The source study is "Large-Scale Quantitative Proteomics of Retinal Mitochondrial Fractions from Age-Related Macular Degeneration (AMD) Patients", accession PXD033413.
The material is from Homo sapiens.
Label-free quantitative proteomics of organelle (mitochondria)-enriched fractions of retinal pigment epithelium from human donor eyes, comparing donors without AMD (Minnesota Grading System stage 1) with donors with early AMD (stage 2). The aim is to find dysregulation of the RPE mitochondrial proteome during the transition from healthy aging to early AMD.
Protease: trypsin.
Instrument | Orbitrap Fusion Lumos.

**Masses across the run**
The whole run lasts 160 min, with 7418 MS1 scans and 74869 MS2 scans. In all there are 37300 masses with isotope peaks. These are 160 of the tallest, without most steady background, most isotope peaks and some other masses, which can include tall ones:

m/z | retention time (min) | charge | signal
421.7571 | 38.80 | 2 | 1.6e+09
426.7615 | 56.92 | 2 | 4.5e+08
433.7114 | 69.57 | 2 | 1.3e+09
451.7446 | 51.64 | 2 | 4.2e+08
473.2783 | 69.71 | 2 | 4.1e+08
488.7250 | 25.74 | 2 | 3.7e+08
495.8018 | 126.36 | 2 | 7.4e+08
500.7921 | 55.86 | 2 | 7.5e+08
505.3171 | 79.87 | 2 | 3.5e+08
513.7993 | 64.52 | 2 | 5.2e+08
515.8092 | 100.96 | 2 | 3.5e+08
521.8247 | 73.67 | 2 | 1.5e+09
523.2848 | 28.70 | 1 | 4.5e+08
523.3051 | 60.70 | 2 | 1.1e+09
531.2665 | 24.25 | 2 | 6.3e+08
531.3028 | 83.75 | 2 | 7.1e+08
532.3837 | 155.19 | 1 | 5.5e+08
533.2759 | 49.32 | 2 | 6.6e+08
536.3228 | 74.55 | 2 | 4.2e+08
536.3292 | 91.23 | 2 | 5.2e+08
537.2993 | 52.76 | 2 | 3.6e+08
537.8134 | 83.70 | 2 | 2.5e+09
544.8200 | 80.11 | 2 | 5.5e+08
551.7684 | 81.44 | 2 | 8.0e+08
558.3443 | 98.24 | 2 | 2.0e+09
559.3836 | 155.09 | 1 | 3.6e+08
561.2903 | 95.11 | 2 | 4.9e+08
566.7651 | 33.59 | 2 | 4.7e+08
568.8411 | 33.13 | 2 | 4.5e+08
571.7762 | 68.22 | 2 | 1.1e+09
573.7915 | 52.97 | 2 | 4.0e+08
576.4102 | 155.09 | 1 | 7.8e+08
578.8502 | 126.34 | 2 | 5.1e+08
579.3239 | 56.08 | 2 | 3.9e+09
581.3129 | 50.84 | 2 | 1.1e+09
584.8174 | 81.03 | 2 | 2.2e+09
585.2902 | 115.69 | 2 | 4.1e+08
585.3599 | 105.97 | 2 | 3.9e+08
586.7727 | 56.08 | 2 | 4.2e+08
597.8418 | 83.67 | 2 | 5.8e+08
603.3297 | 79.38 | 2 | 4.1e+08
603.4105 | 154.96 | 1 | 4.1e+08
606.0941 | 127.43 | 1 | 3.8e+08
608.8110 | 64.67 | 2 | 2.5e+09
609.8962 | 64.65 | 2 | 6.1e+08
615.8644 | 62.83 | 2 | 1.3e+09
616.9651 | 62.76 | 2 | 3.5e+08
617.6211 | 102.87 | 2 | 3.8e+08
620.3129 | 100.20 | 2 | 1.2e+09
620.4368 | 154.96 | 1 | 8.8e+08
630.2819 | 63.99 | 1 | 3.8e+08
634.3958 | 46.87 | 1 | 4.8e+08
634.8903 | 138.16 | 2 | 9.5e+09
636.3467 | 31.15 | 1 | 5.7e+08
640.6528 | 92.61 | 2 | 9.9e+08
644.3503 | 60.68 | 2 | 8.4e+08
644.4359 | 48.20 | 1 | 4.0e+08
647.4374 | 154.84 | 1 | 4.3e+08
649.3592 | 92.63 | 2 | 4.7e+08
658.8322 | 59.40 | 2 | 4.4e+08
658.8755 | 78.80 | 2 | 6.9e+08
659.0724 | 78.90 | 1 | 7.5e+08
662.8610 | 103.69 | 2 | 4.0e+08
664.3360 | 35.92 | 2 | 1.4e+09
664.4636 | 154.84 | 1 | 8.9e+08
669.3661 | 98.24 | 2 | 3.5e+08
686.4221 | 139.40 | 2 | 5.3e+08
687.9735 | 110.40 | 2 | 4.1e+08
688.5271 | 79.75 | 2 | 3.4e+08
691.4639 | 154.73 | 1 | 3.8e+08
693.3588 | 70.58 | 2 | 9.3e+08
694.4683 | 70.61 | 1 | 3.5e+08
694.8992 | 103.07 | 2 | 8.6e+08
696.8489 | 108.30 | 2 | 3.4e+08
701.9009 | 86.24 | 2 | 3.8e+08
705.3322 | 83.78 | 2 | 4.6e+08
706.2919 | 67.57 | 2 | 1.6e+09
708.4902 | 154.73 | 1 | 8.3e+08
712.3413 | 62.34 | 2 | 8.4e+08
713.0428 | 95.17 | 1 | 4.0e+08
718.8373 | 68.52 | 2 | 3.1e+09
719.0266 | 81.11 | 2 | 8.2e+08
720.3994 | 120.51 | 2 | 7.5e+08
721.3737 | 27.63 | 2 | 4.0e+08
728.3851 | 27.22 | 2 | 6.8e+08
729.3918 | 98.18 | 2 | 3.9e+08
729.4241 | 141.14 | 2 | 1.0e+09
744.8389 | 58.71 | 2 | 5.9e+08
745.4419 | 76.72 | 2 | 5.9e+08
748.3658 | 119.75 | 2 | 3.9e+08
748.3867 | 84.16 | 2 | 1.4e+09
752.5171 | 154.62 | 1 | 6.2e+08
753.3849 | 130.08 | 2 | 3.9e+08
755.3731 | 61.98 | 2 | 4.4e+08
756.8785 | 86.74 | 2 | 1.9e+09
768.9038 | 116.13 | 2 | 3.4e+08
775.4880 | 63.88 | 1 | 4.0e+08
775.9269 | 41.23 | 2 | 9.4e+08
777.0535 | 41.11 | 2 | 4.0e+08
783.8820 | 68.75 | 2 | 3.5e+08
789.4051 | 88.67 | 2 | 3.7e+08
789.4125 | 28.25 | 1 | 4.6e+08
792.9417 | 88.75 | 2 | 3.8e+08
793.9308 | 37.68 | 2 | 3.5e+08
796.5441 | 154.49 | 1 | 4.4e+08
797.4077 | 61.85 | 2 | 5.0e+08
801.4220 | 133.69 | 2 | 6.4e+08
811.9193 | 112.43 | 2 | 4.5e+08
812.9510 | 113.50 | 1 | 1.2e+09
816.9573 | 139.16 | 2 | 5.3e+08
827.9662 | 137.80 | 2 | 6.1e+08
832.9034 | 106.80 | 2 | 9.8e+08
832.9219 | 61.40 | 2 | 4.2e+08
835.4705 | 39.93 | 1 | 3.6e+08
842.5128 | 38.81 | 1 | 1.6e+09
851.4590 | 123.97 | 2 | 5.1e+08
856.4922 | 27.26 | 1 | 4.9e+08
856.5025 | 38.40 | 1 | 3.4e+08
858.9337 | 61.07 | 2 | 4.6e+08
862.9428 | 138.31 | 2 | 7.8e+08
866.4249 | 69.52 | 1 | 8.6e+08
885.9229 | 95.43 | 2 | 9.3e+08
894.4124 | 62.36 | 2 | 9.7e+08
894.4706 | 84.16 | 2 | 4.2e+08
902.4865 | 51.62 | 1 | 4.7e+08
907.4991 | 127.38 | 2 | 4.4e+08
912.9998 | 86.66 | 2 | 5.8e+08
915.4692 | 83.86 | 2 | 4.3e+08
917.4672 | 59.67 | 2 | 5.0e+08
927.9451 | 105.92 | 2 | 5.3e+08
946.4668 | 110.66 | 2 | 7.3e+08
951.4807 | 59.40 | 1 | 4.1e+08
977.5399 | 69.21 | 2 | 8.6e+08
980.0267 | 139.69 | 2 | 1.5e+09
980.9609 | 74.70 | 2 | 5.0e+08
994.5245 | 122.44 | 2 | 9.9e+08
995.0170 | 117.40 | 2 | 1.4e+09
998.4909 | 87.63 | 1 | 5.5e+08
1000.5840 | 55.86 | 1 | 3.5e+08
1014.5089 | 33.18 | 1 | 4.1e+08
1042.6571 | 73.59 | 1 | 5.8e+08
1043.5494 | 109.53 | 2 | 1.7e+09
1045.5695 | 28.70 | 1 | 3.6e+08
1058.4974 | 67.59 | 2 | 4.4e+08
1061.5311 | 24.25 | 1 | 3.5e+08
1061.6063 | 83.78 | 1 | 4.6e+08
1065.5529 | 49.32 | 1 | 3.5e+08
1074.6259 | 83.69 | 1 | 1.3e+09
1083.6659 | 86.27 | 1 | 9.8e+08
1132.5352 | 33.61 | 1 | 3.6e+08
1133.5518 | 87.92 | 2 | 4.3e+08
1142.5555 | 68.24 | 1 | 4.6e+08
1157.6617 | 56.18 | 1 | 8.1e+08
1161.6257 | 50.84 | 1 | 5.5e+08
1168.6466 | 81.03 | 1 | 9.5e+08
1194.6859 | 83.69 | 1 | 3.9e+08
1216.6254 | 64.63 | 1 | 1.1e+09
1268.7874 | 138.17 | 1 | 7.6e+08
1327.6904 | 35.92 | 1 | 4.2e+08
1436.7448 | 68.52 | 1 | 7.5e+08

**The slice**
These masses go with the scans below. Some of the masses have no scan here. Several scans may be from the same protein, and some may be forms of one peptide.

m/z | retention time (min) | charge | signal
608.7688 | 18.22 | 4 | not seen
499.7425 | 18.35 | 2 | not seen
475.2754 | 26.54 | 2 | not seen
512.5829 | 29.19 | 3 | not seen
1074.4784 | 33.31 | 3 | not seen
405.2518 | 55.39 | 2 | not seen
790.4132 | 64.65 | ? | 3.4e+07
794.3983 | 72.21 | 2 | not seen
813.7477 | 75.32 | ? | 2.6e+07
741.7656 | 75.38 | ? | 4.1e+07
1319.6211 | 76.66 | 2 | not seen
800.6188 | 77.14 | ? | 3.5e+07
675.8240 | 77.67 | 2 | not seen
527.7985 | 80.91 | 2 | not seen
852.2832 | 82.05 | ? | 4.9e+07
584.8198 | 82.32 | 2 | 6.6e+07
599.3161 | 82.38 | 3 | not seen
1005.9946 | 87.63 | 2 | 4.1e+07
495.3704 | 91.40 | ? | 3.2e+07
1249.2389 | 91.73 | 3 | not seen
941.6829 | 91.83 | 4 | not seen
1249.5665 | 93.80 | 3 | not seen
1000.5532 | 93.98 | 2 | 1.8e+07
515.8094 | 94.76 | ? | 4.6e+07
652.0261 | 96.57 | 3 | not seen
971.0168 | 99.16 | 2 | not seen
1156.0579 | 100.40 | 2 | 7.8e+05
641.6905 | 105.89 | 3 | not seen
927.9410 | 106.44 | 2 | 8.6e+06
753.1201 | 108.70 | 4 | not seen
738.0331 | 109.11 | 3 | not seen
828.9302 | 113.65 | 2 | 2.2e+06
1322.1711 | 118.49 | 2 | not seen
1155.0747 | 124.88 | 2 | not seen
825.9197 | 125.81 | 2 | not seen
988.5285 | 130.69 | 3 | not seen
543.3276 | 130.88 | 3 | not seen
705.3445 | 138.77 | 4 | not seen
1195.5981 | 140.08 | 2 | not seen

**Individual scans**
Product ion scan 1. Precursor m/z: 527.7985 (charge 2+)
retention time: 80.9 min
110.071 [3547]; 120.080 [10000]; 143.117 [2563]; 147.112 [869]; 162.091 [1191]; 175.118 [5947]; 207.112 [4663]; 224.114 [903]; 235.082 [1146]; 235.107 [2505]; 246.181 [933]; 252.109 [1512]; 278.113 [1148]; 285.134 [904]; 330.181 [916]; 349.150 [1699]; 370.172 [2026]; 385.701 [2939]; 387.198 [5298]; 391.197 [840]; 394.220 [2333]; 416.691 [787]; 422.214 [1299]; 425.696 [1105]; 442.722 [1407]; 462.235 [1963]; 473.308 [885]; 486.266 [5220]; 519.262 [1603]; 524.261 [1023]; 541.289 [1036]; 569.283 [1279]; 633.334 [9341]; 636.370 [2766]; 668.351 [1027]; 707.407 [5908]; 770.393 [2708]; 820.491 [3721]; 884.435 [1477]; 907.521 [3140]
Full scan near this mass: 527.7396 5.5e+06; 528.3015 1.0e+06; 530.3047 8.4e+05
Peptide matches: {"FSIAYNIVK": "99%"}
Interpreted peaks:
120.080 → immonium F
147.112 → y1
207.112 → a2
235.107 → b2
246.181 → y2
330.181 → b3-H2O
349.150 → internal AYN
391.197 → internal YNI
462.235 → internal IAYN
473.308 → y4
636.370 → y5
707.407 → y6
820.491 → y7
907.521 → y8

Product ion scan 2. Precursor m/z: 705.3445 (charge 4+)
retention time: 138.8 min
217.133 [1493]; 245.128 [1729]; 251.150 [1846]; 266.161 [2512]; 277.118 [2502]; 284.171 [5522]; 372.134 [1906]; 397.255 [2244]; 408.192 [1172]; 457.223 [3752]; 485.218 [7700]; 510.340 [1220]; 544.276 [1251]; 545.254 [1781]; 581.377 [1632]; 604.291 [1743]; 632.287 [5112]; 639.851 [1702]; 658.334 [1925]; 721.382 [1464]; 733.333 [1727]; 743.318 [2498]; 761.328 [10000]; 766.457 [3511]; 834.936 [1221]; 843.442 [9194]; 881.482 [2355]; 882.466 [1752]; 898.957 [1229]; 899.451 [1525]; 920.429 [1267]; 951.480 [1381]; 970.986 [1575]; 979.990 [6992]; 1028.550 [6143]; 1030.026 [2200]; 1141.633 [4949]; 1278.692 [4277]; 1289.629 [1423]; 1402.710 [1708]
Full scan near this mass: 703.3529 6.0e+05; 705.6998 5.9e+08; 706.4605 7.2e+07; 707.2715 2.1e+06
Peptide matches: {"C(cam)GPGLFEVGSEPFYHLFDGQALLHK": "99%"}
Interpreted peaks:
217.133 → internal PF-CO
245.128 → internal PF
251.150 → internal HL
266.161 → y2-H2O
277.118 → internal FE
284.171 → y2
372.134 → b4
397.255 → y3
408.192 → internal PFY
457.223 → a5
485.218 → b5
510.340 → y4
544.276 → internal PGLFE
545.254 → internal PFYH
581.377 → y5
604.291 → a6
632.287 → b6
639.851 → y11^2
658.334 → internal PFYHL
721.382 → y12^2
733.333 → a7
743.318 → b7-H2O
761.328 → b7
766.457 → y7
834.936 → y14-NH3^2
843.442 → y14^2
881.482 → y8
898.957 → y15-H2O^2
899.451 → y15-NH3^2
951.480 → y16^2
970.986 → y17-H2O^2
979.990 → y17^2
1028.550 → y9
1141.633 → y10
1278.692 → y11

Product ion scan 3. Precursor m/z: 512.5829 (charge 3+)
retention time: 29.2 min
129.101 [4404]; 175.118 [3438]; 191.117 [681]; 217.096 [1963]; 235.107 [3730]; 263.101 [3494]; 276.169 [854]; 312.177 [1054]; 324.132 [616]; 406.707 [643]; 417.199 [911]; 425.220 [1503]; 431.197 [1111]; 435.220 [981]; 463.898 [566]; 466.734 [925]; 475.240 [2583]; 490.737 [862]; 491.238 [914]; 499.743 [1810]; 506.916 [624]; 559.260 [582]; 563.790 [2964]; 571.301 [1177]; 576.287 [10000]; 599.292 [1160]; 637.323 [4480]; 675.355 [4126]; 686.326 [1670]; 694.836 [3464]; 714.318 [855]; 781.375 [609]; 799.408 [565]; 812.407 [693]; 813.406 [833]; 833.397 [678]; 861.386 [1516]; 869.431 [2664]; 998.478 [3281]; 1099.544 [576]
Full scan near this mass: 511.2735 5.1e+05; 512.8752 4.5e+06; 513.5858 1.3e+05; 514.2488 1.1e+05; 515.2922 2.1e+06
Peptide matches: {"FDFKEGHVTYHR": "99%"}
Interpreted peaks:
175.118 → y1
235.107 → a2
263.101 → b2
276.169 → internal FK
312.177 → y2
324.132 → internal EGH
406.707 → y6^2
425.220 → y10^3
431.197 → b7^2
435.220 → y7^2
475.240 → y3
490.737 → y8-H2O^2
491.238 → y8-H2O^2 iso1
499.743 → y8^2
559.260 → y4-NH3
563.790 → y9^2
576.287 → y4
637.323 → y10^2
675.355 → y5
686.326 → y11-NH3^2
694.836 → y11^2
812.407 → y6
861.386 → b7
869.431 → y7
998.478 → y8

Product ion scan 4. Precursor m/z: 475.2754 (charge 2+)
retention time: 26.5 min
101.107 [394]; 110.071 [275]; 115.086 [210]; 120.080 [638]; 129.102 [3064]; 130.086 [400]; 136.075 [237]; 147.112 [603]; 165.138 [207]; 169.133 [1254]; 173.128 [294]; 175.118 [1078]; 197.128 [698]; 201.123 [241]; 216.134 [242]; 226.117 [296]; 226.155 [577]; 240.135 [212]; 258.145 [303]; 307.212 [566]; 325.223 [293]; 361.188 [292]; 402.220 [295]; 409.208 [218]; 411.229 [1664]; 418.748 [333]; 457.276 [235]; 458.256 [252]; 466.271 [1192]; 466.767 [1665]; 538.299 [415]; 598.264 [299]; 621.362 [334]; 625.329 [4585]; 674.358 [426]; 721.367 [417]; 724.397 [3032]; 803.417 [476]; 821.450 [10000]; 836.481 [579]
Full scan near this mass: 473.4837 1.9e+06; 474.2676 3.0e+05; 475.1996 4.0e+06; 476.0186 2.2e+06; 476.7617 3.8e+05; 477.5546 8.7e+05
Peptide matches: {"KPVSSYLR": "99%"}
Interpreted peaks:
101.107 → a1
136.075 → immonium Y
169.133 → internal PV-CO
175.118 → y1
197.128 → internal PV
226.155 → b2
307.212 → b3-H2O
325.223 → b3
402.220 → y7-H2O^2
411.229 → y7^2
466.271 → precursor-H2O^2
466.767 → precursor-NH3^2
538.299 → y4
625.329 → y5
724.397 → y6
821.450 → y7

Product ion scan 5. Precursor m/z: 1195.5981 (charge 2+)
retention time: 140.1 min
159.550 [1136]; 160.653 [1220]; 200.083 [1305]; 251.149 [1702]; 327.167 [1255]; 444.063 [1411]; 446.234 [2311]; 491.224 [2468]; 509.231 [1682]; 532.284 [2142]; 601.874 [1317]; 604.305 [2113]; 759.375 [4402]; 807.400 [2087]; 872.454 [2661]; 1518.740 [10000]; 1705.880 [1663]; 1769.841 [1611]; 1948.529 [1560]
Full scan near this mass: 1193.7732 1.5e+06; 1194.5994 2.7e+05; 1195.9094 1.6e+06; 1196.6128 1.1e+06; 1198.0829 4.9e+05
Peptide matches: {"(pyro)-QAPQTIHLPSGEILDVFDAAER": "60%"}
Interpreted peaks:
251.149 → internal IH
327.167 → internal PQT
446.234 → y4
491.224 → b5-H2O
509.231 → b5
604.305 → b6-H2O
759.375 → b7
807.400 → y7
872.454 → b8
1518.740 → y14

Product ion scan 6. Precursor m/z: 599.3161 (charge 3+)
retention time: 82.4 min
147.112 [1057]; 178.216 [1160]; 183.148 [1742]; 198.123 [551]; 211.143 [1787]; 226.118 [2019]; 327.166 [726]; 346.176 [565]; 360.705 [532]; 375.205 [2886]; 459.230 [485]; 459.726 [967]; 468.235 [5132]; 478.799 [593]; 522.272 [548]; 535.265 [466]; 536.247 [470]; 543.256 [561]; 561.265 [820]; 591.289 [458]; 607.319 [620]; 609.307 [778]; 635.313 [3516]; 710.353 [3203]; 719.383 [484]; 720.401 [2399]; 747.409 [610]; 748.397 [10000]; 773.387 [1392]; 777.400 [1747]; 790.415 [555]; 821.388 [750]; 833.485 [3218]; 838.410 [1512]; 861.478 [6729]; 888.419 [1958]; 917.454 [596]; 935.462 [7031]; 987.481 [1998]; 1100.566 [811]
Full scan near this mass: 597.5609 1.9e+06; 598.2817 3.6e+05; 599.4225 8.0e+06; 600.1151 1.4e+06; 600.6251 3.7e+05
Peptide matches: {"YRDTVLLPQTSFPMK": "99%"}
Interpreted peaks:
147.112 → y1
183.148 → internal LP-CO
198.123 → internal PQ-CO
211.143 → internal LP
226.118 → internal PQ
327.166 → internal PQT
375.205 → y3
459.230 → y8-H2O^2
459.726 → y8-NH3^2
468.235 → y8^2
522.272 → y4
536.247 → b4
561.265 → internal PQTSF
591.289 → y5-H2O
607.319 → a5
609.307 → y5
635.313 → b5
710.353 → y6
720.401 → a6
748.397 → b6
821.388 → y7-NH3
833.485 → a7
838.410 → y7
861.478 → b7
917.454 → y8-H2O
935.462 → y8

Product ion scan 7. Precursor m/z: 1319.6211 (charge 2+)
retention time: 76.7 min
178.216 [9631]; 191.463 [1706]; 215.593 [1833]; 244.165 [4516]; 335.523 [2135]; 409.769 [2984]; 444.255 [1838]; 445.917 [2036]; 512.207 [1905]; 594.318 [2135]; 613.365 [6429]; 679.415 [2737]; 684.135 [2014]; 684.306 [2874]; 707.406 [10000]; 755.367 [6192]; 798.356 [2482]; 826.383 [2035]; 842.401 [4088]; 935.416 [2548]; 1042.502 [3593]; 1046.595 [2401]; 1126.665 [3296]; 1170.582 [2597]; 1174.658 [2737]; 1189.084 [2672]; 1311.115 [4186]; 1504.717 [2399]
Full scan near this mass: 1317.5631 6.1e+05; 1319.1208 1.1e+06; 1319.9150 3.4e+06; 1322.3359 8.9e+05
Peptide matches: {"FN(deam)GGGHINHSIFWTNLSPNGGGEPK": "65%", "FNGGGHIN(deam)HSIFWTNLSPNGGGEPK": "10%"}
Same sequence; the site is what is uncertain.
Interpreted peaks for the first candidate:
244.165 → y2
684.306 → b7
755.367 → y8
798.356 → b8
842.401 → y9
935.416 → b9
1170.582 → y12
1311.115 → precursor-NH3^2

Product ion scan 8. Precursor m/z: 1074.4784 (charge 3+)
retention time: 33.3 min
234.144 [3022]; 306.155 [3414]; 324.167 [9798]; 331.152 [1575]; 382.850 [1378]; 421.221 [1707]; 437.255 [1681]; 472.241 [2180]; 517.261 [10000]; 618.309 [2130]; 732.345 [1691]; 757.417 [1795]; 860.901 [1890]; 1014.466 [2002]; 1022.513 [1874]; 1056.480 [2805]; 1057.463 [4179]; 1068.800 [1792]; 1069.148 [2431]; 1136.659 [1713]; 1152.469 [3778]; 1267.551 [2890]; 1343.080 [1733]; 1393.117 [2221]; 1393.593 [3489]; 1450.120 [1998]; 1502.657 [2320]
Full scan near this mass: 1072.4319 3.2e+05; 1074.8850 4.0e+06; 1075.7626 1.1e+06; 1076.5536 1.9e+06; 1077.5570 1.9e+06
Peptide matches: {"VSHITFAHEVGHNFGSPHDSGTEC(cam)TPGESK": "90%"}
Interpreted peaks:
234.144 → y2
306.155 → b3-H2O
324.167 → b3
437.255 → b4
517.261 → y5
618.309 → y6
860.901 → b16^2
1022.513 → b9
1068.800 → precursor-NH3^3
1152.469 → y11
1393.117 → y26^2

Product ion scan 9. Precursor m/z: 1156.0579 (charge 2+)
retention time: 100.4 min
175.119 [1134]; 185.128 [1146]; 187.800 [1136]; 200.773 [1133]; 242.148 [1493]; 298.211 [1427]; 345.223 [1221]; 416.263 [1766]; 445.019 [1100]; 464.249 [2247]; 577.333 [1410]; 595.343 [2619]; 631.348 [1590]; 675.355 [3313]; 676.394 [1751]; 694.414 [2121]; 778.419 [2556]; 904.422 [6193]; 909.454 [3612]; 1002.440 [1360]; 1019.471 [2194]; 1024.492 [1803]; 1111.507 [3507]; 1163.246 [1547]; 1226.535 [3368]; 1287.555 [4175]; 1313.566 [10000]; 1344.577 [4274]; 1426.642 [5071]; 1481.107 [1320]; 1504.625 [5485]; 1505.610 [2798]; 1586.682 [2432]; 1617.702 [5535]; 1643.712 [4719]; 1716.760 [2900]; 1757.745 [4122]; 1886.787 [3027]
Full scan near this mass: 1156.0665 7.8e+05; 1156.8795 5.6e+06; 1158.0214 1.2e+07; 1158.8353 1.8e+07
Peptide matches: {"SPPTVLVIC(cam)GPGNN(deam)GGDGLVC(cam)AR": "85%"}
Interpreted peaks:
175.119 → y1
464.249 → b5-H2O
577.333 → b6-H2O
595.343 → b6
675.355 → y6
676.394 → b7-H2O
694.414 → b7
904.422 → y9
1002.440 → y10-NH3
1019.471 → y10
1287.555 → y13
1344.577 → y14
1504.625 → y15
1617.702 → y16
1716.760 → y17

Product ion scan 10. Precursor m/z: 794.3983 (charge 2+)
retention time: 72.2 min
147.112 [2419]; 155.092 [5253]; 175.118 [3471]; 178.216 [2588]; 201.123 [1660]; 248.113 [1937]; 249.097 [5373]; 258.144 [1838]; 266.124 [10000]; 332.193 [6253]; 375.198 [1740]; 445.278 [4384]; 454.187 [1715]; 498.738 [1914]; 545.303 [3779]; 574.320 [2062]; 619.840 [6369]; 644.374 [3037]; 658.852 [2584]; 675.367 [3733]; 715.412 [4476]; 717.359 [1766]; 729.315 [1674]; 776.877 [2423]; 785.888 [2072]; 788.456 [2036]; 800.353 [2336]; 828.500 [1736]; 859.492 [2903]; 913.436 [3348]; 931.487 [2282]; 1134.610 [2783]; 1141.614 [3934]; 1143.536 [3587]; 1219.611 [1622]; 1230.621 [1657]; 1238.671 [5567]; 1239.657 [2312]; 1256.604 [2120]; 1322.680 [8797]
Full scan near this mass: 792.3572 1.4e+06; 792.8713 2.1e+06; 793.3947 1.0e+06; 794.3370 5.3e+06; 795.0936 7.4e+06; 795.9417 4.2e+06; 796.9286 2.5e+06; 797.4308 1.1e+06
Peptide matches: {"HQGMFQALTEIGQK": "99%"}
Interpreted peaks:
147.112 → y1
248.113 → b2-H2O
249.097 → b2-NH3
258.144 → y2-NH3
266.124 → b2
332.193 → y3
445.278 → y4
454.187 → b4
498.738 → b9-H2O^2
574.320 → y5
675.367 → y6
717.359 → y13-NH3^2
729.315 → b6
785.888 → precursor-NH3^2
788.456 → y7
800.353 → b7
859.492 → y8
913.436 → b8
1134.610 → y10
1143.536 → b10
1256.604 → b11
1322.680 → y12

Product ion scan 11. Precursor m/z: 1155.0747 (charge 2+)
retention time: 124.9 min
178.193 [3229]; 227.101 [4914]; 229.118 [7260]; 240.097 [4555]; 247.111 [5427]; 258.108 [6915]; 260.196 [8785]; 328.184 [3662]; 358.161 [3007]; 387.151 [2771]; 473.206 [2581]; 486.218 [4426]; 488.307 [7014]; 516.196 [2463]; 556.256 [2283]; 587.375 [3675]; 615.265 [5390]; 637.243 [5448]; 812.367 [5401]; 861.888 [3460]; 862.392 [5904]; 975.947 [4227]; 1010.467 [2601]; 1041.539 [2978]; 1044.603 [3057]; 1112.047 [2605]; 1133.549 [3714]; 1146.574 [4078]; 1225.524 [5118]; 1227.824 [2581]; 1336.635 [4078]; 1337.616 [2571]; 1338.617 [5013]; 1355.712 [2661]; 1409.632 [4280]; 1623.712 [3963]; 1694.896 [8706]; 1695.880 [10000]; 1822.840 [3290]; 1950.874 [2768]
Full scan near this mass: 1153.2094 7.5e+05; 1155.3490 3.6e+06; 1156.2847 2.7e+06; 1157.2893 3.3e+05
Peptide matches: {"VEEQEPELTSTPNFVVEVIK with a sodium ion in place of a proton (+21.982 Da) (unlocalised)": "90%"}
Interpreted peaks:
229.118 → b2
260.196 → y2
328.184 → internal VVE
358.161 → b3
387.151 → internal EEQ
486.218 → b4
488.307 → y4
516.196 → internal EEQE
587.375 → y5
615.265 → b5
1044.603 → y9
1146.574 → precursor-NH3^2
1623.712 → b14
1694.896 → y15
1950.874 → b17

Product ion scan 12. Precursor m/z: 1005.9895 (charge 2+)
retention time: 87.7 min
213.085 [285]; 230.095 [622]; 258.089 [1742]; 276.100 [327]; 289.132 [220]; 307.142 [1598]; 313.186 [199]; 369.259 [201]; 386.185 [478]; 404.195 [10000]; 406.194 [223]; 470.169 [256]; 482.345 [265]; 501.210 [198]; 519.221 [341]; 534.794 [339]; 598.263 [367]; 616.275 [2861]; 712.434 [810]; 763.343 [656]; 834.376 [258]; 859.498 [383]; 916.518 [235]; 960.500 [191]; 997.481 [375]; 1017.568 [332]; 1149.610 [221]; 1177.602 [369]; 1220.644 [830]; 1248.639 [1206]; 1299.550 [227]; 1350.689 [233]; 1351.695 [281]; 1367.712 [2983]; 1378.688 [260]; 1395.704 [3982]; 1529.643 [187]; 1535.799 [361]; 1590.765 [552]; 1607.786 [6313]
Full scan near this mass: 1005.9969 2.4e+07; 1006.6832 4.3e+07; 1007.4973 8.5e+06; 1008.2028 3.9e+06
Peptide matches: {"RIVITEFGTC(cam)AFPDPC(cam)K": "99%"}
Interpreted peaks:
213.085 → internal PD
230.095 → internal PC(cam)-CO
258.089 → internal PC(cam)
289.132 → y2-H2O
307.142 → y2
369.259 → b3
386.185 → y3-H2O
404.195 → y3
470.169 → internal PDPC(cam)
482.345 → b4
501.210 → y4-H2O
519.221 → y4
598.263 → y5-H2O
616.275 → y5
712.434 → b6
763.343 → y6
834.376 → y7
859.498 → b7
916.518 → b8
997.481 → precursor-NH3^2
1017.568 → b9
1149.610 → a10
1177.602 → b10
1220.644 → a11
1248.639 → b11
1299.550 → y11
1367.712 → a12
1378.688 → b12-NH3
1395.704 → b12
1529.643 → y13
1590.765 → b14-NH3
1607.786 → b14

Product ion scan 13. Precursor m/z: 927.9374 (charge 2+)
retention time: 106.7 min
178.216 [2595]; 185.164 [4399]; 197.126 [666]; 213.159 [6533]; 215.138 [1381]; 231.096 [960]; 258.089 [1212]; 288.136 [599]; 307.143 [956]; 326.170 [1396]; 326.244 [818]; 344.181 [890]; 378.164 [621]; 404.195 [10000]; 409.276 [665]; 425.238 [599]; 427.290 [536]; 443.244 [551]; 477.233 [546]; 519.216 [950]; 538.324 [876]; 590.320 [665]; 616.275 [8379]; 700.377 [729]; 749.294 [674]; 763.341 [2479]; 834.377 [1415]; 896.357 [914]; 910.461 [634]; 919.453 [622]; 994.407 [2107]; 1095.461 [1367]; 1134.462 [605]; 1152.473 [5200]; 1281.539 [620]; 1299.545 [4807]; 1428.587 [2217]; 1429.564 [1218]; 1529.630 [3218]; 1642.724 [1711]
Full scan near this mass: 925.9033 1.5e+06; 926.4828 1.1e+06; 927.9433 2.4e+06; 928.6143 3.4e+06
Relative to scan 12, the neutral mass is about 156.10 Da lighter. Shared peaks include that scan's y2, y3, y4, y5, y6, y7, y11 and y13. Moved by the same mass: that scan's b3 to 213.159 (b2 here), b4 to 326.244 (b3 here).
Peptide matches: {"IVITEFGTC(cam)AFPDPC(cam)K": "99%"}
Interpreted peaks:
185.164 → a2
197.126 → internal IT-H2O
213.159 → b2
215.138 → internal IT
231.096 → internal TE
258.089 → internal PC(cam)
307.143 → y2
326.170 → internal ITE-H2O
326.244 → b3
344.181 → internal ITE
378.164 → internal TEF
404.195 → y3
409.276 → b4-H2O
427.290 → b4
519.216 → y4
538.324 → b5-H2O
616.275 → y5
763.341 → y6
834.377 → y7
994.407 → y8
1095.461 → y9
1134.462 → y10-H2O
1152.473 → y10
1281.539 → y11-H2O
1299.545 → y11
1428.587 → y12
1529.630 → y13
1642.724 → y14

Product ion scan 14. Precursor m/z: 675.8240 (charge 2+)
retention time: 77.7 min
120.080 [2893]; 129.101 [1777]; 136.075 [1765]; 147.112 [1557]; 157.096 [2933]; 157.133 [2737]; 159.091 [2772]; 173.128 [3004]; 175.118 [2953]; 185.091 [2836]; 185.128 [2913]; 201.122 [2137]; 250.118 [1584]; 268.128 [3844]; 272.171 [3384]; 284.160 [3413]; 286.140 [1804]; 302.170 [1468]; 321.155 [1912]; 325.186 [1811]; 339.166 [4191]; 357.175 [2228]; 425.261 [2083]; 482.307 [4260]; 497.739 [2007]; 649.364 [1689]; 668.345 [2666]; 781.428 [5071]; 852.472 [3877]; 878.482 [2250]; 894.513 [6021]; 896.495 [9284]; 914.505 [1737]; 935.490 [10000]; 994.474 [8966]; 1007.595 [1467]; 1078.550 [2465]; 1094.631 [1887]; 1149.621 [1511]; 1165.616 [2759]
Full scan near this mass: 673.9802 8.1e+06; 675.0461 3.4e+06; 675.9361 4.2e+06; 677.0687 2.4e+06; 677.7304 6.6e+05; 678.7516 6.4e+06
Peptide matches: {"SPTAPFTS(ph)PLPR": "90%", "SPTAPFT(ph)SPLPR": "10%"}
Same sequence; the site is what is uncertain.
Interpreted peaks for the first candidate:
120.080 → immonium F
157.096 → a2
175.118 → y1
185.091 → b2
268.128 → b3-H2O
272.171 → y2
286.140 → b3
339.166 → b4-H2O
357.175 → b4
482.307 → y4
497.739 → y8^2
896.495 → y8-H3PO4
994.474 → y8
1078.550 → b11-H3PO4

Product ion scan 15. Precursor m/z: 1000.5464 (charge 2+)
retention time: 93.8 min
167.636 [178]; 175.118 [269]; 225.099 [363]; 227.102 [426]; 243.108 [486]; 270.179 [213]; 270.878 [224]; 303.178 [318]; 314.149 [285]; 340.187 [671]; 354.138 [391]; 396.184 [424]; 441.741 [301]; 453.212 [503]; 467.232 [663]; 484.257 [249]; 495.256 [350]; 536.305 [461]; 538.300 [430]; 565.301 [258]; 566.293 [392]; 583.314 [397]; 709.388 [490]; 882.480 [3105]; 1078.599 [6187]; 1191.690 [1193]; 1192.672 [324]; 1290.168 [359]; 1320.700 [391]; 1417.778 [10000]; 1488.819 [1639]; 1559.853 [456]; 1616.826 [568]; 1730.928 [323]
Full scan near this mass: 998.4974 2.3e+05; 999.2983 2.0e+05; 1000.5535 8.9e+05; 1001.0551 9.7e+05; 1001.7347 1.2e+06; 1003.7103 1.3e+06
Peptide matches: {"GIVNGAAPELPVPTGGPAVGAR": "90%"}
Interpreted peaks:
175.118 → y1
227.102 → internal PE
243.108 → internal NGA
270.179 → b3
303.178 → y3
340.187 → internal PEL
495.256 → b6-NH3
536.305 → internal PELPV
565.301 → b7-H2O
566.293 → b7-NH3
583.314 → b7
709.388 → y15^2
882.480 → y10
1078.599 → y12
1191.690 → y13
1417.778 → y15
1488.819 → y16
1559.853 → y17
1730.928 → y19

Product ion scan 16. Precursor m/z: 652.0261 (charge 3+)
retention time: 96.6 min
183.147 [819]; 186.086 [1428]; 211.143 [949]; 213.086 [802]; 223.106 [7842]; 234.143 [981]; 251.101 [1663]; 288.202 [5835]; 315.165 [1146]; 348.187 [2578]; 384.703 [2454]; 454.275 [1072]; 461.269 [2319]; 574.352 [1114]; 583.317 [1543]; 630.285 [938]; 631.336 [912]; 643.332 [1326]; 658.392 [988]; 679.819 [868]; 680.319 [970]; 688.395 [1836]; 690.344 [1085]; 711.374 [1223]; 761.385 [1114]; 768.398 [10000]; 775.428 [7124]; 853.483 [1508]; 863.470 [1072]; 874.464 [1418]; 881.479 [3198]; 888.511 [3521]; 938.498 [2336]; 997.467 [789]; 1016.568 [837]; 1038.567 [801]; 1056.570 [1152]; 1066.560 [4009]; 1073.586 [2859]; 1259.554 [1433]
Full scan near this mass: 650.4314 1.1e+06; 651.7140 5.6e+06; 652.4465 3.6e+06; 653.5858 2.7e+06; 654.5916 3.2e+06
Peptide matches: {"RPTVEQGLGQLSNLLNSK": "99%"}
Interpreted peaks:
186.086 → internal QG
234.143 → y2
315.165 → internal LSN
348.187 → y3
384.703 → b7^2
454.275 → b4
461.269 → y4
574.352 → y5
583.317 → b5
688.395 → y6
711.374 → b6
768.398 → b7
775.428 → y7
853.483 → a8
863.470 → b8-H2O
881.479 → b8
888.511 → y8
938.498 → b9
1016.568 → y9
1038.567 → a10
1056.570 → y10-NH3
1066.560 → b10
1073.586 → y10

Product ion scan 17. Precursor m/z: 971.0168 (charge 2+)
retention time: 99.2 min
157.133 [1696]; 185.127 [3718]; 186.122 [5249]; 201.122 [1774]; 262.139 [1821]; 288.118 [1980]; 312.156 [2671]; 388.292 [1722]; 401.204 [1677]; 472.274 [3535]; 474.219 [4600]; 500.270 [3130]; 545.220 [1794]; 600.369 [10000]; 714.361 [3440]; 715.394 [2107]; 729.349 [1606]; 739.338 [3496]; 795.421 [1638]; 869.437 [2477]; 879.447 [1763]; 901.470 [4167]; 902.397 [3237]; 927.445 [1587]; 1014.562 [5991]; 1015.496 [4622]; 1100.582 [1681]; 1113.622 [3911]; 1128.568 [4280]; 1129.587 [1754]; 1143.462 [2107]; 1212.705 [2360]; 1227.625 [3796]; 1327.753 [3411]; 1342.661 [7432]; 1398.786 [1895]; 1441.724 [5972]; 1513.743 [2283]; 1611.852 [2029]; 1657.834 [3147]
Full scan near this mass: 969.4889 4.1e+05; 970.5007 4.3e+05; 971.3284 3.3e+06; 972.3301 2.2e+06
Peptide matches: {"IAVGSDADVVIWDPDKLK": "99%"}
Interpreted peaks:
157.133 → a2
185.127 → b2
388.292 → y3
600.369 → y5
715.394 → y6
729.349 → b8
901.470 → y7
1014.562 → y8
1113.622 → y9
1212.705 → y10
1398.786 → y12
1657.834 → y15
Another precursor seems to contribute: VTEGLVDVILYHQPDDK, charge 2, m/z 971.00; its peaks: b2 201.122, y2 262.139, y4 474.219, b5 500.270, b7 714.361, y6 739.338, y7 902.397, y9 1128.568, y10 1227.625, y11 1342.661, y12 1441.724

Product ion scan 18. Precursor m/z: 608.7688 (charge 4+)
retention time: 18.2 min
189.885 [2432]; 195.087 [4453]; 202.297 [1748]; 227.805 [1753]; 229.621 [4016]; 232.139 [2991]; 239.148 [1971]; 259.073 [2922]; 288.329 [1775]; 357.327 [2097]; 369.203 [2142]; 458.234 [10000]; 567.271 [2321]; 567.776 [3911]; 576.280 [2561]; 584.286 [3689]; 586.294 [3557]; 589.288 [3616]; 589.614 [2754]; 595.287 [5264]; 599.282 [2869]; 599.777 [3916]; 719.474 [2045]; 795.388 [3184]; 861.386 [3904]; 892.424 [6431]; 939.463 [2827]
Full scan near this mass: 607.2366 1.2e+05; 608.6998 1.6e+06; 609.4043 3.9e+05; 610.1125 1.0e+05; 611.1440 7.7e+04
Peptide matches: unknown

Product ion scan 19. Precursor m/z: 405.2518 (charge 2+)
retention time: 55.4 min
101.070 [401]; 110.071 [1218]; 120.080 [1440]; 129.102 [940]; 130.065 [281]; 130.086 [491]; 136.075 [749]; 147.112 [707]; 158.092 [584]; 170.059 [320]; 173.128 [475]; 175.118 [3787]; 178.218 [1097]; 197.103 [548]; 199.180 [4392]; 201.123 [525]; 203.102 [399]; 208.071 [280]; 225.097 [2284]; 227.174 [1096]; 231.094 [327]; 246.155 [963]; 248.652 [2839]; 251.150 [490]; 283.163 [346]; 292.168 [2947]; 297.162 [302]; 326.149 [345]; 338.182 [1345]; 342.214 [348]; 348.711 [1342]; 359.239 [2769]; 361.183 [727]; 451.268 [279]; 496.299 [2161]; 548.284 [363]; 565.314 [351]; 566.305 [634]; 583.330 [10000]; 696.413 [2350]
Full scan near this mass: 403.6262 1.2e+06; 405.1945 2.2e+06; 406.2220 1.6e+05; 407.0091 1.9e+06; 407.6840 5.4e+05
Peptide matches: {"LLSHLAR": "99%"}
Interpreted peaks:
110.071 → immonium H
158.092 → y1-NH3
173.128 → internal LS-CO
175.118 → y1
197.103 → internal SH-CO
199.180 → a2
201.123 → internal LS
225.097 → internal SH
227.174 → b2
246.155 → y2
248.652 → y4^2
251.150 → internal HL
283.163 → y5-H2O^2
292.168 → y5^2
338.182 → internal LSH
342.214 → y3-NH3
348.711 → y6^2
359.239 → y3
451.268 → b4
496.299 → y4
565.314 → y5-H2O
566.305 → y5-NH3
583.330 → y5
696.413 → y6

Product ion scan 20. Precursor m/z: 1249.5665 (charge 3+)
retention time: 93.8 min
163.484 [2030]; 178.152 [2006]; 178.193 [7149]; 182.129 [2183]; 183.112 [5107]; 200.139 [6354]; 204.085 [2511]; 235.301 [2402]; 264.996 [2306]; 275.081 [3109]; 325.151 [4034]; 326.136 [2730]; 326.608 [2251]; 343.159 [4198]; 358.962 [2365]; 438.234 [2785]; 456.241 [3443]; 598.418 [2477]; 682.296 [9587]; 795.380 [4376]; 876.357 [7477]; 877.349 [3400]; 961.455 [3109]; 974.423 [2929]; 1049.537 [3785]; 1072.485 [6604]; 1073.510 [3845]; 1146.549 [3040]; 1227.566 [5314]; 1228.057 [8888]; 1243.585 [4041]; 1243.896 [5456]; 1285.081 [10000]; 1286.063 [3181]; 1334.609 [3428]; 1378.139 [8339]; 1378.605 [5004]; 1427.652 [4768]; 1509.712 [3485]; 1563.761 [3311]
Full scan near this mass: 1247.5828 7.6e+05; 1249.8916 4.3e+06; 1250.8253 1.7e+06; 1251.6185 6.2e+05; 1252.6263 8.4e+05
Peptide matches: {"QVDLC(cam)NYVSVNGATAHPHIEN(-nh3)DGTVYNIGNC(cam)FGK": "30%"}
Interpreted peaks:
200.139 → a2
275.081 → internal C(cam)N
325.151 → b3-H2O
326.136 → b3-NH3
343.159 → b3
438.234 → b4-H2O
456.241 → b4
682.296 → y6
795.380 → y7
876.357 → b7-NH3
974.423 → b8-H2O
1072.485 → y9
1228.057 → y23^2
1243.585 → precursor-H2O^3
1243.896 → precursor-NH3^3
1285.081 → y24^2
1334.609 → y25^2
1378.139 → y26^2
1427.652 → y27^2

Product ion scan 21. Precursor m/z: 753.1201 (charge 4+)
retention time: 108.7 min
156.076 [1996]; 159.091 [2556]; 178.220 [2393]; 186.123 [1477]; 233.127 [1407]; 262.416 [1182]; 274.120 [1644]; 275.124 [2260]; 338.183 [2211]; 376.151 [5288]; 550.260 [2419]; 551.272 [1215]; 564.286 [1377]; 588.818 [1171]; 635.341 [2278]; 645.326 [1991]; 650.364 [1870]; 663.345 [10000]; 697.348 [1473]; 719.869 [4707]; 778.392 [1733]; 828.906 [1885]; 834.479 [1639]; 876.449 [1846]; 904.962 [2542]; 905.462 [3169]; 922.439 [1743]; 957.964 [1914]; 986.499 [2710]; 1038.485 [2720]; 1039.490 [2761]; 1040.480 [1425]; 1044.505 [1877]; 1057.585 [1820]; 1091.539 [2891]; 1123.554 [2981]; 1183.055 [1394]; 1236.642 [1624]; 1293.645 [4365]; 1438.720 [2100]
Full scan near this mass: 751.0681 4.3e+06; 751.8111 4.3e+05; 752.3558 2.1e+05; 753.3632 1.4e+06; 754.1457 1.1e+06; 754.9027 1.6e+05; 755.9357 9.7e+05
Peptide matches: {"HSLPDLPYDYGALEPHINAQIMQLHH": "90%"}
Interpreted peaks:
156.076 → y1
275.124 → y2-H2O
338.183 → b3
376.151 → internal PYD
550.260 → b5
645.326 → b6-H2O
663.345 → b6
719.869 → y12^2
778.392 → y6
876.449 → y15^2
904.962 → y16^2
905.462 → y16^2 iso1
986.499 → y17^2
1038.485 → b9
1039.490 → b9 iso1
1091.539 → y9
1438.720 → y12

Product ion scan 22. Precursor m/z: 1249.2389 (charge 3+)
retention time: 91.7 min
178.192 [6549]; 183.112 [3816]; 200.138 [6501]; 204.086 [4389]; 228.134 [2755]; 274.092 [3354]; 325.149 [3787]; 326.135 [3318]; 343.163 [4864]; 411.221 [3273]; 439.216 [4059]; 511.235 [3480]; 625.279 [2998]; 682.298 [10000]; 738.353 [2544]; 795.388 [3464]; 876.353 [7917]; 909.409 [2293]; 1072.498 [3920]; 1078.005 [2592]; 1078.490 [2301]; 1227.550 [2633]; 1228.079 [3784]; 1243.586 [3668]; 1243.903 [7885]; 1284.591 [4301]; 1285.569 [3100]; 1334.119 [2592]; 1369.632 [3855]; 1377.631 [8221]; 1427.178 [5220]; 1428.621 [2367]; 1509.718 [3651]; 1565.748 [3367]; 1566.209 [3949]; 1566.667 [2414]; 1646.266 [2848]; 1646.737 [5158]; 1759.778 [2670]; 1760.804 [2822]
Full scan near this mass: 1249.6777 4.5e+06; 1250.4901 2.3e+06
Peptide matches: {"QVDLC(cam)NYVSVNGATAHPHIENDGT(-h2o)VYNIGNC(cam)FGK": "10%", "QVDLC(cam)NYVSVNGAT(-h2o)AHPHIENDGTVYNIGNC(cam)FGK": "10%", "QVDLC(cam)NYVSVNGATAHPHIEND(-h2o)GTVYNIGNC(cam)FGK": "10%"}
Same sequence; the site is what is uncertain.
Interpreted peaks for the first candidate:
183.112 → internal T(-h2o)V
200.138 → a2
228.134 → b2
325.149 → b3-H2O
326.135 → b3-NH3
343.163 → b3
439.216 → b4-NH3
511.235 → y4
625.279 → y5
682.298 → y6
795.388 → y7
876.353 → b7-NH3
909.409 → y8
1072.498 → y9
1227.550 → y23^2
1243.586 → precursor-NH3^3
1284.591 → y24^2
1334.119 → y25^2
1377.631 → y26^2
1427.178 → y27^2
1565.748 → y29^2
1759.778 → y32^2

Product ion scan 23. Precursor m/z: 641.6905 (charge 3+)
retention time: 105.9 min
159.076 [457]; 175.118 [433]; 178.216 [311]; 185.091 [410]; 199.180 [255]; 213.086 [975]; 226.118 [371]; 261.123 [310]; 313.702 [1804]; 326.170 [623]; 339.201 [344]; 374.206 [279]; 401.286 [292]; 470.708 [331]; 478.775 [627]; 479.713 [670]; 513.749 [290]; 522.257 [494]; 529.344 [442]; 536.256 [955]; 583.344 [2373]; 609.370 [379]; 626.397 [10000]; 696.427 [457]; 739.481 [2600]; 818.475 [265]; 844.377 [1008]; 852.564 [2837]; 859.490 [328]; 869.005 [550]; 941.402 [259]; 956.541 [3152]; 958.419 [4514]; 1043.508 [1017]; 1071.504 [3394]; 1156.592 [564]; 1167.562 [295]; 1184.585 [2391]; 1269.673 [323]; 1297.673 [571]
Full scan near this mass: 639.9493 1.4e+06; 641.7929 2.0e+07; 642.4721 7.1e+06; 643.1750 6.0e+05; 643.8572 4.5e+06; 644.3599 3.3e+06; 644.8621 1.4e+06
Peptide matches: {"DATSRPTDNILIPQLIR": "99%"}
Interpreted peaks:
159.076 → a2
175.118 → y1
226.118 → internal PQ
313.702 → y5^2
339.201 → internal IPQ
401.286 → y3
470.708 → b9-H2O^2
479.713 → b9^2
529.344 → y4
536.256 → b10^2
609.370 → y5-NH3
626.397 → y5
739.481 → y6
818.475 → y14^2
844.377 → b8
852.564 → y7
869.005 → y15^2
941.402 → b9-NH3
958.419 → b9
1043.508 → a10
1071.504 → b10
1156.592 → a11
1167.562 → b11-NH3
1184.585 → b11
1269.673 → a12
1297.673 → b12

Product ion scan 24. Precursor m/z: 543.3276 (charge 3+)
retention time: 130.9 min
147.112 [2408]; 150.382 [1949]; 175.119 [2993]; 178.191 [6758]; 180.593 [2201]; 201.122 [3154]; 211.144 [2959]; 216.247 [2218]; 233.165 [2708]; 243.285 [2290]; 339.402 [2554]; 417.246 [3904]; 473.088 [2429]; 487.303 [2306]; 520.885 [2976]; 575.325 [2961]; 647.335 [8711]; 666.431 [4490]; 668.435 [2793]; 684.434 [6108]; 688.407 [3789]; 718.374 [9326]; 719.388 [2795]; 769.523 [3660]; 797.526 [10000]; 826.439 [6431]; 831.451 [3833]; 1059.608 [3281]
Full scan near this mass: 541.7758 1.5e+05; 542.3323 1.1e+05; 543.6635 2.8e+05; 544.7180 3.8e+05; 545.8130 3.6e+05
Peptide matches: {"RTLLLSLLATEIER": "90%"}
Interpreted peaks:
175.119 → y1
201.122 → internal LS
417.246 → y3
647.335 → y5
666.431 → b6-H2O
684.434 → b6
718.374 → y6
797.526 → b7
831.451 → y7

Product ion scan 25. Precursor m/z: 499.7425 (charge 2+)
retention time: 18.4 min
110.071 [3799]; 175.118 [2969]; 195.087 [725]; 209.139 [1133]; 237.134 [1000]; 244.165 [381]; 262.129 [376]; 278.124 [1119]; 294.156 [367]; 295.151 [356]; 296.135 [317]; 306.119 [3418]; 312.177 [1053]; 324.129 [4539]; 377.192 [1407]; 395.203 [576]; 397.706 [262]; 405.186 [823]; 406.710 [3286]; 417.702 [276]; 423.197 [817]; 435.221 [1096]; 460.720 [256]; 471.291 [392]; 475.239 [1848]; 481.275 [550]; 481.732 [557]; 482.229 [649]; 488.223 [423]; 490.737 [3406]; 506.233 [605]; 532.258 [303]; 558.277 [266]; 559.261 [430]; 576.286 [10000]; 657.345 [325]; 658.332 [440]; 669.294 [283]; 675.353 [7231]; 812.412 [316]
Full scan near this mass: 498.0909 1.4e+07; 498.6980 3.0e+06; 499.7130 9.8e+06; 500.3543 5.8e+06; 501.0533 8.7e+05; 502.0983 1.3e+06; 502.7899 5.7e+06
Compared with scan 3, the neutral mass is about 537.26 Da lighter. Recurring here: that scan's y1, y2, y3, y4, y5, y6, y6^2 and y7^2. Shifted by that mass: that scan's b7 to 324.129 (b3 here).
Peptide matches: {"EGHVTYHR": "99%"}
Interpreted peaks:
110.071 → immonium H
175.118 → y1
195.087 → internal GH
209.139 → internal HV-CO
237.134 → internal HV
294.156 → internal GHV
295.151 → y2-NH3
296.135 → a3
306.119 → b3-H2O
312.177 → y2
324.129 → b3
395.203 → a4
397.706 → y6-H2O^2
405.186 → b4-H2O
406.710 → y6^2
423.197 → b4
435.221 → y7^2
475.239 → y3
490.737 → precursor-H2O^2
506.233 → b5-H2O
558.277 → y4-H2O
559.261 → y4-NH3
576.286 → y4
657.345 → y5-H2O
658.332 → y5-NH3
669.294 → b6-H2O
675.353 → y5
812.412 → y6

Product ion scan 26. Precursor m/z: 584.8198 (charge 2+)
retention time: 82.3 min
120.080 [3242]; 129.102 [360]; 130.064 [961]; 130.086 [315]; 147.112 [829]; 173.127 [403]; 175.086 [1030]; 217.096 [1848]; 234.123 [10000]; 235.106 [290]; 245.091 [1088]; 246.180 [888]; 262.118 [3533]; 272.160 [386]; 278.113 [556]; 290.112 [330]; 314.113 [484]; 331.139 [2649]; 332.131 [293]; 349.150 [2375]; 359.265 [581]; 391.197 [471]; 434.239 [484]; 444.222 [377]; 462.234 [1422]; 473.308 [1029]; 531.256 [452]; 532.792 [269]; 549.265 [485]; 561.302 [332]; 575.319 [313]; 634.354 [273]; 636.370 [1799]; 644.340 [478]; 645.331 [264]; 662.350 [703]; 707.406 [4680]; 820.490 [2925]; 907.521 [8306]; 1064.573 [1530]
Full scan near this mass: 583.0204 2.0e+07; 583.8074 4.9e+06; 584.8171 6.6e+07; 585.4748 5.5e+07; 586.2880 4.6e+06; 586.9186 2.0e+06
Compared with scan 1, the neutral mass is about 114.04 Da heavier. Recurring here: that scan's y1, y2, y4, y5, y6, y7 and y8. Shifted by that mass: that scan's b2 to 349.150 (b3 here).
Peptide matches: {"NFSIAYNIVK": "99%"}
Interpreted peaks:
120.080 → immonium F
129.102 → y1-H2O
130.086 → y1-NH3
147.112 → y1
217.096 → internal FS-H2O
234.123 → a2
235.106 → internal FS
245.091 → b2-NH3
246.180 → y2
262.118 → b2
272.160 → internal SIA
278.113 → internal YN
331.139 → b3-H2O
349.150 → b3
359.265 → y3
391.197 → internal YNI
434.239 → a4
444.222 → b4-H2O
462.234 → b4
473.308 → y4
636.370 → y5
707.406 → y6
820.490 → y7
907.521 → y8

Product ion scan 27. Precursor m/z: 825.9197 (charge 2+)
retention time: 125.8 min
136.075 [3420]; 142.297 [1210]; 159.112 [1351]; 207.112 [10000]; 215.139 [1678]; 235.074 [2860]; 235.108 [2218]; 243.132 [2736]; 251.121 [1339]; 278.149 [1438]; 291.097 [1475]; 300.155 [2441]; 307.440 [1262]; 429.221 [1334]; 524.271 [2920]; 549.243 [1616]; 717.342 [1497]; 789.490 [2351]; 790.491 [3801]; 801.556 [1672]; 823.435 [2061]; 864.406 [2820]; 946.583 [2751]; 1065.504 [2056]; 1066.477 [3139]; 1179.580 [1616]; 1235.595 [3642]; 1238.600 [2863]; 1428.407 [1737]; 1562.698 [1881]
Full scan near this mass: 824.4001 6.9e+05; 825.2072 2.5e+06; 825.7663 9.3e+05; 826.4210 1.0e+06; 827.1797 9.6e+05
Peptide matches: {"IEGLDSNVWIEFTK": "90%"}
Interpreted peaks:
215.139 → a2
243.132 → b2
300.155 → b3
524.271 → y4
823.435 → y6
1238.600 → y10

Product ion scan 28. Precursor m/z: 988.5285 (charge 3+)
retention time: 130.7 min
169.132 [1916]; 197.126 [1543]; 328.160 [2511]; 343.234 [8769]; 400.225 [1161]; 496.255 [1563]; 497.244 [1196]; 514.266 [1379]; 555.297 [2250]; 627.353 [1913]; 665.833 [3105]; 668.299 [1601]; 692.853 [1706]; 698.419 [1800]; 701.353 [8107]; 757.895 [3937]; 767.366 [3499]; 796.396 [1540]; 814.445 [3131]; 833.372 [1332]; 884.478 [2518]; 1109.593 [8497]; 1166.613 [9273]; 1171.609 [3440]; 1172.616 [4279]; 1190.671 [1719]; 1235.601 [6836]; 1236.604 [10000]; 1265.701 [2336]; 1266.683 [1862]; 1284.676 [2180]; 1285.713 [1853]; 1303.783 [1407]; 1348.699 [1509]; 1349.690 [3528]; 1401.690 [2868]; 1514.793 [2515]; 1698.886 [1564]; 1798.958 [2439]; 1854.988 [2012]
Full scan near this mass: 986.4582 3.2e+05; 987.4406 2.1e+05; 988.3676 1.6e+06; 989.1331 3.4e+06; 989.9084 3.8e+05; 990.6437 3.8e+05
Peptide matches: {"EDVEYRPLTLNALLAVGPGAGEAQGVPVK": "90%"}
Interpreted peaks:
169.132 → internal VP-CO
197.126 → internal VP
343.234 → y3
555.297 → y12^2
665.833 → b11^2
698.419 → y7
701.353 → b12^2
757.895 → b13^2
814.445 → b14^2
884.478 → y9
1109.593 → y12
1166.613 → y13
1265.701 → y14
1401.690 → b12
1514.793 → b13
1698.886 → b15
1854.988 → b17

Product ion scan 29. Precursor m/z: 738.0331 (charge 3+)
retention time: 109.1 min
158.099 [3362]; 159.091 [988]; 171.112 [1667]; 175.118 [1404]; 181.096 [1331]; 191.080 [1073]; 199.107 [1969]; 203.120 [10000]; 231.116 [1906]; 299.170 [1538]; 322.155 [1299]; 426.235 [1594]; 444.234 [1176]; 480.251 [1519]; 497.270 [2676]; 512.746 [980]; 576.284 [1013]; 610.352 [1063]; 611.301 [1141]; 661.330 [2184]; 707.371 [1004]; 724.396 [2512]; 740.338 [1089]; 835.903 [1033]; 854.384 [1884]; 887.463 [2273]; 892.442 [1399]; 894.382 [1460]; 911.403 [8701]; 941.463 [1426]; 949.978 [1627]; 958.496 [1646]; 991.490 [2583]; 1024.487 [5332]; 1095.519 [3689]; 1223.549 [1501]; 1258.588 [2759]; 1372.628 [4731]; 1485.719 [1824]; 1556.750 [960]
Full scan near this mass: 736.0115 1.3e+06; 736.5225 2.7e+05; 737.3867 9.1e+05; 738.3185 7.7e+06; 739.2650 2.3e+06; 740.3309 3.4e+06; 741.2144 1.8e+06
Peptide matches: not identified

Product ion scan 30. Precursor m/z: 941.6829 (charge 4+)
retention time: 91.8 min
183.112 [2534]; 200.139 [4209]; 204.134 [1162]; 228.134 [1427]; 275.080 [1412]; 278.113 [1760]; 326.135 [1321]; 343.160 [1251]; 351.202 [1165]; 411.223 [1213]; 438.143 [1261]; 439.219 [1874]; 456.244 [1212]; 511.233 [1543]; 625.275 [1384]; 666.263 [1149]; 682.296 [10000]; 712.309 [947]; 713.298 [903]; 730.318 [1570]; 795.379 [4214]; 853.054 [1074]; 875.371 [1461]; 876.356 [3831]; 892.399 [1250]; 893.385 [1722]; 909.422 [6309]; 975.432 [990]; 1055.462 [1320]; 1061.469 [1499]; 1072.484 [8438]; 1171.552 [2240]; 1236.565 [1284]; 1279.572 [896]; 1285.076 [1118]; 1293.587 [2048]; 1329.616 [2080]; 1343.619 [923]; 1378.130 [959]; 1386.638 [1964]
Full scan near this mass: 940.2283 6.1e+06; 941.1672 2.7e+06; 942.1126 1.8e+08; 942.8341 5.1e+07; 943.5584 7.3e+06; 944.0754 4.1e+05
Peptide matches: {"QVDLC(cam)NYVSVNGATAHPHIENDGTVYNIGNC(cam)FGK": "99%"}
Interpreted peaks:
200.139 → a2
204.134 → y2
228.134 → b2
275.080 → internal C(cam)N
278.113 → internal NY
326.135 → b3-NH3
343.160 → b3
351.202 → y3
438.143 → internal C(cam)NY
439.219 → b4-NH3
456.244 → b4
511.233 → y4
625.275 → y5
682.296 → y6
712.309 → b6-H2O
713.298 → b6-NH3
730.318 → b6
795.379 → y7
875.371 → b7-H2O
876.356 → b7-NH3
892.399 → y8-NH3
893.385 → b7
909.422 → y8
1055.462 → y9-NH3
1061.469 → b9-H2O
1072.484 → y9
1171.552 → y10
1236.565 → y23^2
1285.076 → y24-NH3^2
1293.587 → y24^2
1329.616 → y12
1378.130 → y26-NH3^2
1386.638 → y26^2

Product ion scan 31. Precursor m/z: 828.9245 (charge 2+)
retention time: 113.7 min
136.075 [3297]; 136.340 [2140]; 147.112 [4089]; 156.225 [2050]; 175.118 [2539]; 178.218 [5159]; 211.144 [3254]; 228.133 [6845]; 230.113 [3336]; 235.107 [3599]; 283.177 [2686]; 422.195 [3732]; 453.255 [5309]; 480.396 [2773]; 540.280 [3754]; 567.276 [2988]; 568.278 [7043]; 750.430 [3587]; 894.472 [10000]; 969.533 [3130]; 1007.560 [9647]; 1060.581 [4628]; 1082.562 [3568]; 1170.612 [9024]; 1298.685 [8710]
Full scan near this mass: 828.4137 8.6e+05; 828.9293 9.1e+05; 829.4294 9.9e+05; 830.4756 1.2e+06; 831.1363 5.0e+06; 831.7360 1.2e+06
Peptide matches: {"AGVMGAYLGSPIYMVK": "99%"}
Interpreted peaks:
136.075 → immonium Y
147.112 → y1
211.144 → internal PI
228.133 → b3
235.107 → internal AY
540.280 → y4
750.430 → y6
894.472 → y8
1007.560 → y9
1170.612 → y10
1298.685 → y12

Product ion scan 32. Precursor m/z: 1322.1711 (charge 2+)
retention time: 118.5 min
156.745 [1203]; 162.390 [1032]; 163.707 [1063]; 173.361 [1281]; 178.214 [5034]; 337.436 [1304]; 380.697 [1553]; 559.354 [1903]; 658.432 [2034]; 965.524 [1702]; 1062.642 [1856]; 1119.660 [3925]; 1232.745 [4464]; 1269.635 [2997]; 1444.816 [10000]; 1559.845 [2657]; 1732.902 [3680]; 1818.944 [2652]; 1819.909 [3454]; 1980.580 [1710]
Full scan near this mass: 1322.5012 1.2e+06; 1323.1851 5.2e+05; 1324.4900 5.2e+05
Peptide matches: {"VSFSYAGLSGDDPDLGPAHVVTVIAR": "90%"}
Interpreted peaks:
559.354 → y5
658.432 → y6
1062.642 → y10
1119.660 → y11
1232.745 → y12
1444.816 → y14
1559.845 → y15
1818.944 → y18

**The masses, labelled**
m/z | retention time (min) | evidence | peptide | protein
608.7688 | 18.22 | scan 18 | unlabelled | -
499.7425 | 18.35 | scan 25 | EGHVTYHR | RPE65
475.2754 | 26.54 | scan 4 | KPVSSYLR | TFAM
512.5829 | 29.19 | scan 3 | FDFKEGHVTYHR | RPE65
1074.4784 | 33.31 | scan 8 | VSHITFAHEVGHNFGSPHDSGTEC(cam)TPGESK | ADAM10
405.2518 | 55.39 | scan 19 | LLSHLAR | SEC63
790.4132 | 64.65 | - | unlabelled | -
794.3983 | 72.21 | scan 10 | HQGMFQALTEIGQK | SLC25A35
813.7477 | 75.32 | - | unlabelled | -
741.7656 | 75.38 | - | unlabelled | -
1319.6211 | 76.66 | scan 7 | FN(deam)GGGHINHSIFWTNLSPNGGGEPK (uncertain) | SOD2, if the peptide is right
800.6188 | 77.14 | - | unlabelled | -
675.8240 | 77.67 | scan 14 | SPTAPFTS(ph)PLPR (site uncertain) | PEX11G
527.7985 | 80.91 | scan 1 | FSIAYNIVK | RPE65
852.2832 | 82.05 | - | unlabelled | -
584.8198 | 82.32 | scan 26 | NFSIAYNIVK | RPE65
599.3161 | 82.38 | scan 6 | YRDTVLLPQTSFPMK | IARS2
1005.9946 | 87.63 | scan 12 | RIVITEFGTC(cam)AFPDPC(cam)K | RPE65
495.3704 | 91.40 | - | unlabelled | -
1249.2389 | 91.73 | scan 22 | QVDLC(cam)NYVSVNGATAHPHIENDGT(-h2o)VYNIGNC(cam)FGK (only a guess) | RPE65, if the peptide is right
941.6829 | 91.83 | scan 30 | QVDLC(cam)NYVSVNGATAHPHIENDGTVYNIGNC(cam)FGK | RPE65
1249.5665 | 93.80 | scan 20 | QVDLC(cam)NYVSVNGATAHPHIEN(-nh3)DGTVYNIGNC(cam)FGK (only a guess) | RPE65, if the peptide is right
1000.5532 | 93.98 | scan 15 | GIVNGAAPELPVPTGGPAVGAR | ATP6V1B2
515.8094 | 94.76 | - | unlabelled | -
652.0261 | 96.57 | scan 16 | RPTVEQGLGQLSNLLNSK | PLXNB1
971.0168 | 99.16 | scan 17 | IAVGSDADVVIWDPDKLK | CRMP1
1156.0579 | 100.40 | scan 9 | SPPTVLVIC(cam)GPGNN(deam)GGDGLVC(cam)AR | NAXE
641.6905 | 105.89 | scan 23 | DATSRPTDNILIPQLIR | SEC63
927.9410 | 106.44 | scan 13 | IVITEFGTC(cam)AFPDPC(cam)K | RPE65
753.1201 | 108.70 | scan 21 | HSLPDLPYDYGALEPHINAQIMQLHH | SOD2
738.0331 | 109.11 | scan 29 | unlabelled | -
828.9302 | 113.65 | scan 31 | AGVMGAYLGSPIYMVK | SLC25A35
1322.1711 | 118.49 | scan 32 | VSFSYAGLSGDDPDLGPAHVVTVIAR | TMEM43
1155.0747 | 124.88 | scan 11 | VEEQEPELTSTPNFVVEVIK with a sodium ion in place of a proton (+21.982 Da) (unlocalised) | C1QBP
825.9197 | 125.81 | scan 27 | IEGLDSNVWIEFTK | KYAT3
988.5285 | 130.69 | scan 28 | EDVEYRPLTLNALLAVGPGAGEAQGVPVK | PLXNB1
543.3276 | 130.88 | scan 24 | RTLLLSLLATEIER | PI4KA
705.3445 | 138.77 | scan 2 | C(cam)GPGLFEVGSEPFYHLFDGQALLHK | RPE65
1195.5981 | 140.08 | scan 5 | (pyro)-QAPQTIHLPSGEILDVFDAAER (uncertain) | ACO1, if the peptide is right

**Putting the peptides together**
- Scans 1, 2, 3, 12, 13, 25, 26 and 30: 8 peptides of Retinoid isomerohydrolase (RPE65, Q16518). These scans cover residues 45-81, 97-113 and 165-208 of its 533 residues. Scans 20 and 22 may belong here too.
- Scans 10 and 31: 2 peptides of Solute carrier family 25 member 35 (SLC25A35, Q3KQZ1). These scans cover residues 112-127 and 146-159 of its 300 residues.
- Scans 16 and 28: 2 peptides of Plexin-B1 (PLXNB1, O43157). These scans cover residues 1596-1613 and 1742-1770 of its 2135 residues.
- Scans 19 and 23: 2 peptides of Translocation protein SEC63 homolog (SEC63, Q9UGP8). These scans cover residues 263-279 and 305-311 of its 760 residues.